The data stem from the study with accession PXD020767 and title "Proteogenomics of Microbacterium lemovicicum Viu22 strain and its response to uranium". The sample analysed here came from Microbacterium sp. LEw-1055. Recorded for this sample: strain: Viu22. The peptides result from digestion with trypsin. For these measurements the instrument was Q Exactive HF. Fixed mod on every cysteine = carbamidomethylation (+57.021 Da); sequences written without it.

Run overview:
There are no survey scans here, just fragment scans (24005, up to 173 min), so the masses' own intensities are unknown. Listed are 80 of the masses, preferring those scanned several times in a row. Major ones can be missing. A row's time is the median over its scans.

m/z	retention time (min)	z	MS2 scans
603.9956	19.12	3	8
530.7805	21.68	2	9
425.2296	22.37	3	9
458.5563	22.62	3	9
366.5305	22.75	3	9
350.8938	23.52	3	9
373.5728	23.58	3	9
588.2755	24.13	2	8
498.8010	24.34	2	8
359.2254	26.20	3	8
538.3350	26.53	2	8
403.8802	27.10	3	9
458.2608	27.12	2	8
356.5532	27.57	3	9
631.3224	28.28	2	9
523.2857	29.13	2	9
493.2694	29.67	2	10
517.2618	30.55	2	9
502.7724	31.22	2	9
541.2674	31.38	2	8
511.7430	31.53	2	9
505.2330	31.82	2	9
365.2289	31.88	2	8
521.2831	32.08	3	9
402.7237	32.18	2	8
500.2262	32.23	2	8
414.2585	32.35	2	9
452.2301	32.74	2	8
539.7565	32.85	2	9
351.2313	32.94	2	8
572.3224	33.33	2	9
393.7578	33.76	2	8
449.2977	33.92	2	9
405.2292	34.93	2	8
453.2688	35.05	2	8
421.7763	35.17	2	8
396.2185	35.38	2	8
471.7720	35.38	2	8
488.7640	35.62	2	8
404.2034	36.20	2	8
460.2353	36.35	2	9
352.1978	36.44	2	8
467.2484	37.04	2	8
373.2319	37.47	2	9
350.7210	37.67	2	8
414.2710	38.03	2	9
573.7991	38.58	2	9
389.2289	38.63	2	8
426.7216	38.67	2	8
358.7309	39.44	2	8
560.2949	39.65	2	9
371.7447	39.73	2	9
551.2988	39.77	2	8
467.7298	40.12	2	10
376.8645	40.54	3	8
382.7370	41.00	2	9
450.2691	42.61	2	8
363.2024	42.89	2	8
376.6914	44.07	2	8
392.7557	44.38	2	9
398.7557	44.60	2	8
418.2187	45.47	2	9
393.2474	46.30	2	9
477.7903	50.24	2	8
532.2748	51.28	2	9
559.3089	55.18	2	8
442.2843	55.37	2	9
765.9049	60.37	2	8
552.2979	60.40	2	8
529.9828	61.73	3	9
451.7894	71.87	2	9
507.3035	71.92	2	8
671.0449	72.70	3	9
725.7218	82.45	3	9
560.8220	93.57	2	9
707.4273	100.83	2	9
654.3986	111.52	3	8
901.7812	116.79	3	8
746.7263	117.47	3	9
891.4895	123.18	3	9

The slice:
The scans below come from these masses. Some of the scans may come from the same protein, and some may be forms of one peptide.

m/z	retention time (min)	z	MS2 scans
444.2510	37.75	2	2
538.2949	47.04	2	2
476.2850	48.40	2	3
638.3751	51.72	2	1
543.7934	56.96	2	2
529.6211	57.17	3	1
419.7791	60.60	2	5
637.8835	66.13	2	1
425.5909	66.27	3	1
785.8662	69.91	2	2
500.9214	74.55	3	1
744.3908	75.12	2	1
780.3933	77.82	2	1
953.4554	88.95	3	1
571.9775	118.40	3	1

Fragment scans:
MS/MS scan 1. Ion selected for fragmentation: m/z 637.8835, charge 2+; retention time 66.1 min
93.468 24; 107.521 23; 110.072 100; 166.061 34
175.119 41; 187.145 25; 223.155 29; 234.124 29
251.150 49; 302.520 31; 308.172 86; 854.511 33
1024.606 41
Proposed peptide: LHGIAELPGVLR, good
Marked peaks: 175.119 y1 +R, 854.511 y8, 1024.606 y10 +GI, 251.150 b2 +LH, 308.172 b3 +G, 223.155 a2, 110.072 imm. H

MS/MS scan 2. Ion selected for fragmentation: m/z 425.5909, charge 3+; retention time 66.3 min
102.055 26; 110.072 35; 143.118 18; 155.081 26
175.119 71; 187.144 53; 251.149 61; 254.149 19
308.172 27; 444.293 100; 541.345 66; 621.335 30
Same neutral mass as scan 1, at another charge and at about the same time. Shared peaks include that scan's b2, b3 and y1.
Proposed peptide: LHGIAELPGVLR, firm
Marked peaks: 175.119 y1 +R, 444.293 y4 +GVL, 541.345 y5 +P, 251.149 b2 +LH, 308.172 b3 +G, 621.335 b6 +IAE, 155.081 internal PG, 254.149 internal PGV, 102.055 imm. E, 110.072 imm. H

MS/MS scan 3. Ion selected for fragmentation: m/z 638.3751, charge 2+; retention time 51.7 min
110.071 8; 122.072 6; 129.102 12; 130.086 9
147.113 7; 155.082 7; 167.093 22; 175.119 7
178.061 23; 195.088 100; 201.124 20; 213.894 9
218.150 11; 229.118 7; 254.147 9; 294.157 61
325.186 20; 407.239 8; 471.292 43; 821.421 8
Proposed peptide: GHVLLEGVPGVAK, firm
Marked peaks: 147.113 y1 +K, 218.150 y2 +A, 471.292 y5 +PGV, 195.088 b2 +GH, 294.157 b3 +V, 407.239 b4 +L, 325.186 b6++ +LE, 129.102 y1-H2O, 130.086 y1-NH3, 201.124 y2-NH3, 167.093 a2, 155.082 internal PG, 254.147 internal GVP, 110.071 imm. H

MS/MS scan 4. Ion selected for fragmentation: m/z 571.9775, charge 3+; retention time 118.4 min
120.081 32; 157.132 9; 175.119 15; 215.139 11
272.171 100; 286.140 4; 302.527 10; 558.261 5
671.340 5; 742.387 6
Proposed peptide: ELALDGLFIAIGNDPR, good
Marked peaks: 175.119 y1 +R, 272.171 y2 +P, 558.261 y5 +GND, 671.340 y6 +I, 742.387 y7 +A, 215.139 a2, 286.140 internal LDG, 120.081 imm. F

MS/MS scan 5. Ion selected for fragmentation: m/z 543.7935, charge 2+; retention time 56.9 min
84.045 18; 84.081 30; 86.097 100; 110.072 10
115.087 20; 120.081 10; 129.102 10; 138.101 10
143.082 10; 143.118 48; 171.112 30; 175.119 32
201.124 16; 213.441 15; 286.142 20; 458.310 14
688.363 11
Proposed peptide: VADIDDALVR, firm
Marked peaks: 175.119 y1 +R, 458.310 y4 +ALV, 688.363 y6 +DD, 171.112 b2 +VA, 286.142 b3 +D, 143.118 a2, 86.097 imm. L/I

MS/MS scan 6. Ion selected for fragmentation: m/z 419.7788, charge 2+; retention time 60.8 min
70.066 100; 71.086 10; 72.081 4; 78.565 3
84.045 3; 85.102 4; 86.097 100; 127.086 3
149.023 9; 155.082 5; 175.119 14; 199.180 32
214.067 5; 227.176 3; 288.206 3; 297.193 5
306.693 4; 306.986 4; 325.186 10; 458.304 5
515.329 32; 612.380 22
Proposed peptide: LLPGGLIR, firm
Source protein: Phosphoribosylformylglycinamidine synthase subunit PurQ (purQ, A0A2T7WHC4, Microbacterium testaceum)
Marked peaks: 175.119 y1 +R, 288.206 y2 +I, 458.304 y4 +GL, 515.329 y5 +G, 612.380 y6 +P, 306.693 y6++, 227.176 b2 +LL, 199.180 a2, 127.086 internal PG-CO, 155.082 internal PG, 325.186 internal LPGG, 70.066 imm. P, 86.097 imm. L/I

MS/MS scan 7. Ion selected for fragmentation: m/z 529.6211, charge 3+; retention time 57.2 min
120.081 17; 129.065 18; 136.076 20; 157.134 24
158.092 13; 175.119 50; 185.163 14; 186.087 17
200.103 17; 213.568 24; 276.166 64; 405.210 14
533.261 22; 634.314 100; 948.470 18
Proposed peptide: QAAILAAGGSITQETR, good
Marked peaks: 175.119 y1 +R, 276.166 y2 +T, 405.210 y3 +E, 533.261 y4 +Q, 634.314 y5 +T, 948.470 y9, 200.103 b2 +QA, 158.092 y1-NH3, 129.065 internal AG, 186.087 internal AGG

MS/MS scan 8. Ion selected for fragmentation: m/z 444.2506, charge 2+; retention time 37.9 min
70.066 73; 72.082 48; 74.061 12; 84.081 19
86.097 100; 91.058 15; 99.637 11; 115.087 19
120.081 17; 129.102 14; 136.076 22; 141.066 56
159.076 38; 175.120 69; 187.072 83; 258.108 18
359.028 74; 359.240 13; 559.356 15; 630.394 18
Proposed peptide: ADAASIALR, firm
Marked peaks: 175.120 y1 +R, 359.240 y3 +AL, 559.356 y5 +SI, 630.394 y6 +A, 187.072 b2 +AD, 258.108 b3 +A, 159.076 a2, 86.097 imm. L/I

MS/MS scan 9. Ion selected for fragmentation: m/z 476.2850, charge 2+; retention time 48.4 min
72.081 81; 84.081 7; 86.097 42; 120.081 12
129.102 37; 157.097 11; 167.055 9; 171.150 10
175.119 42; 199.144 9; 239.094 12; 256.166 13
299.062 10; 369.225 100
Proposed peptide: GVVVLDPPR, good
Marked peaks: 175.119 y1 +R, 369.225 y3 +PP, 157.097 b2 +GV, 256.166 b3 +V, 129.102 a2, 171.150 internal VV-CO, 199.144 internal VV, 72.081 imm. V, 86.097 imm. L/I

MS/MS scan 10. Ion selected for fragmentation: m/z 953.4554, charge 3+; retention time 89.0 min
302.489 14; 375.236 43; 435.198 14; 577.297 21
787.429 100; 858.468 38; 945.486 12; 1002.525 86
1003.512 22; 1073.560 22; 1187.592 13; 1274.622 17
Proposed peptide: GFFTTAISESGQESAASNAGSAPISDSLR, good
Marked peaks: 375.236 y3 +SLR, 577.297 y5 +SD, 787.429 y7 +PI, 858.468 y8 +A, 945.486 y9 +S, 1002.525 y10 +G, 1073.560 y11 +A, 1187.592 y12 +N, 1274.622 y13 +S, 435.198 b4-H2O

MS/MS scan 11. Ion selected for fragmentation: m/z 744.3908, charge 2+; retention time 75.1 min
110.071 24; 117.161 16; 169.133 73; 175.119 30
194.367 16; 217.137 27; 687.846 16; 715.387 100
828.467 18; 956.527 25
Proposed peptide: LMSAEGAIPLQAMR, good
Marked peaks: 175.119 y1 +R, 715.387 y6, 828.467 y7 +I, 956.527 y9 +GA, 687.846 y13++, 217.137 a2

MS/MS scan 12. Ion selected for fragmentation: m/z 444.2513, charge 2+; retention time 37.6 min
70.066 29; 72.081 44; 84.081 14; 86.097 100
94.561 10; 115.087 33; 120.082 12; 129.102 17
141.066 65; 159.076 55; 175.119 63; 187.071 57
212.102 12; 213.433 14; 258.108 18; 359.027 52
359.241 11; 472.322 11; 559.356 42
The same precursor as scan 8 and at about the same time. Recurring here: scan 8's b2, b3, y1, y3 and y5.
Proposed peptide: ADAASIALR, firm
Marked peaks: 175.119 y1 +R, 359.241 y3 +AL, 472.322 y4 +I, 559.356 y5 +S, 187.071 b2 +AD, 258.108 b3 +A, 159.076 a2, 86.097 imm. L/I

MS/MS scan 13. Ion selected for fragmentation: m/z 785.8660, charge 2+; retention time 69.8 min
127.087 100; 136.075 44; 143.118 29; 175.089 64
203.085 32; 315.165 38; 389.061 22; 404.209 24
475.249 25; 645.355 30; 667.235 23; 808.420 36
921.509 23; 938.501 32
Proposed peptide: AMTCDALYAVAAEGK, good
Marked peaks: 404.209 y4, 475.249 y5 +A, 645.355 y7 +AV, 808.420 y8 +Y, 921.509 y9 +L, 203.085 b2 +AM, 315.165 y3-H2O, 175.089 a2, 136.075 imm. Y

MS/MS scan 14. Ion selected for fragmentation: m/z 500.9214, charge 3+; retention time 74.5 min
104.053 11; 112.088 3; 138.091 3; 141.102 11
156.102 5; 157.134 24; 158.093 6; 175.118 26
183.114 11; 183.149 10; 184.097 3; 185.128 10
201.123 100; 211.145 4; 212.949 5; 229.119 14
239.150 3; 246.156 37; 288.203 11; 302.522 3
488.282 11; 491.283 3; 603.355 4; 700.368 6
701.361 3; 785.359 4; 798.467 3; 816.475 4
Proposed peptide: DLADMVRPDLEAR, good
Marked peaks: 175.118 y1 +R, 246.156 y2 +A, 488.282 y4 +LE, 700.368 y6 +PD, 229.119 b2 +DL, 158.093 y1-NH3, 201.123 a2, 157.134 internal LA-CO, 185.128 internal LA, 104.053 imm. M, 112.088 imm. R-NH3

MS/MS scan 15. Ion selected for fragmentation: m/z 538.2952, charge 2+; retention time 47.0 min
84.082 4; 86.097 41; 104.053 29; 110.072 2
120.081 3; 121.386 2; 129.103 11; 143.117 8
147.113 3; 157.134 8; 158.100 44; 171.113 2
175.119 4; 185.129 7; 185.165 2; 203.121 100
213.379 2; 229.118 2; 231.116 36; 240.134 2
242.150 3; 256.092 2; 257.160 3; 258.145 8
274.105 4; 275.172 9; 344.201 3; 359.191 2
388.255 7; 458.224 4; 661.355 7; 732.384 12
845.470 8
Proposed peptide: MVLAGTDLQK, firm
Marked peaks: 147.113 y1 +K, 275.172 y2 +Q, 388.255 y3 +L, 661.355 y6 +GTD, 732.384 y7 +A, 845.470 y8 +L, 231.116 b2 +MV, 344.201 b3 +L, 129.103 y1-H2O, 257.160 y2-H2O, 258.145 y2-NH3, 203.121 a2, 157.134 internal LA-CO, 185.129 internal LA, 229.118 internal DL, 242.150 internal LQ, 256.092 internal GTD-H2O, 274.105 internal GTD, 458.224 internal TDLQ, 84.082 imm. K-NH3, 86.097 imm. L/I, 104.053 imm. M

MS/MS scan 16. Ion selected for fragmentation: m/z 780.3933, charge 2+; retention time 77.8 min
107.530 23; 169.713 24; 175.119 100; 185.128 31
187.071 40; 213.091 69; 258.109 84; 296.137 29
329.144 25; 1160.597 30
Proposed peptide: DAAAASAENPFAVVAR, good
Marked peaks: 175.119 y1 +R, 1160.597 y11, 187.071 b2 +DA, 258.109 b3 +A, 329.144 b4 +A

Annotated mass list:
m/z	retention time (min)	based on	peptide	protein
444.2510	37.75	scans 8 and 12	ADAASIALR	-
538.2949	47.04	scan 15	MVLAGTDLQK	-
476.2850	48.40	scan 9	GVVVLDPPR	-
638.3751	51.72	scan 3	GHVLLEGVPGVAK	-
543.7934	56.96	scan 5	VADIDDALVR	-
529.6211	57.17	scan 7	QAAILAAGGSITQETR	-
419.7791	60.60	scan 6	LLPGGLIR	purQ
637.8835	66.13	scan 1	LHGIAELPGVLR	-
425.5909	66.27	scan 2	LHGIAELPGVLR	-
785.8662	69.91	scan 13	AMTCDALYAVAAEGK	-
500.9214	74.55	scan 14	DLADMVRPDLEAR	-
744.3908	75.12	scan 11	LMSAEGAIPLQAMR	-
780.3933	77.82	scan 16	DAAAASAENPFAVVAR	-
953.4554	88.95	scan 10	GFFTTAISESGQESAASNAGSAPISDSLR	-
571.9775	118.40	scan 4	ELALDGLFIAIGNDPR	-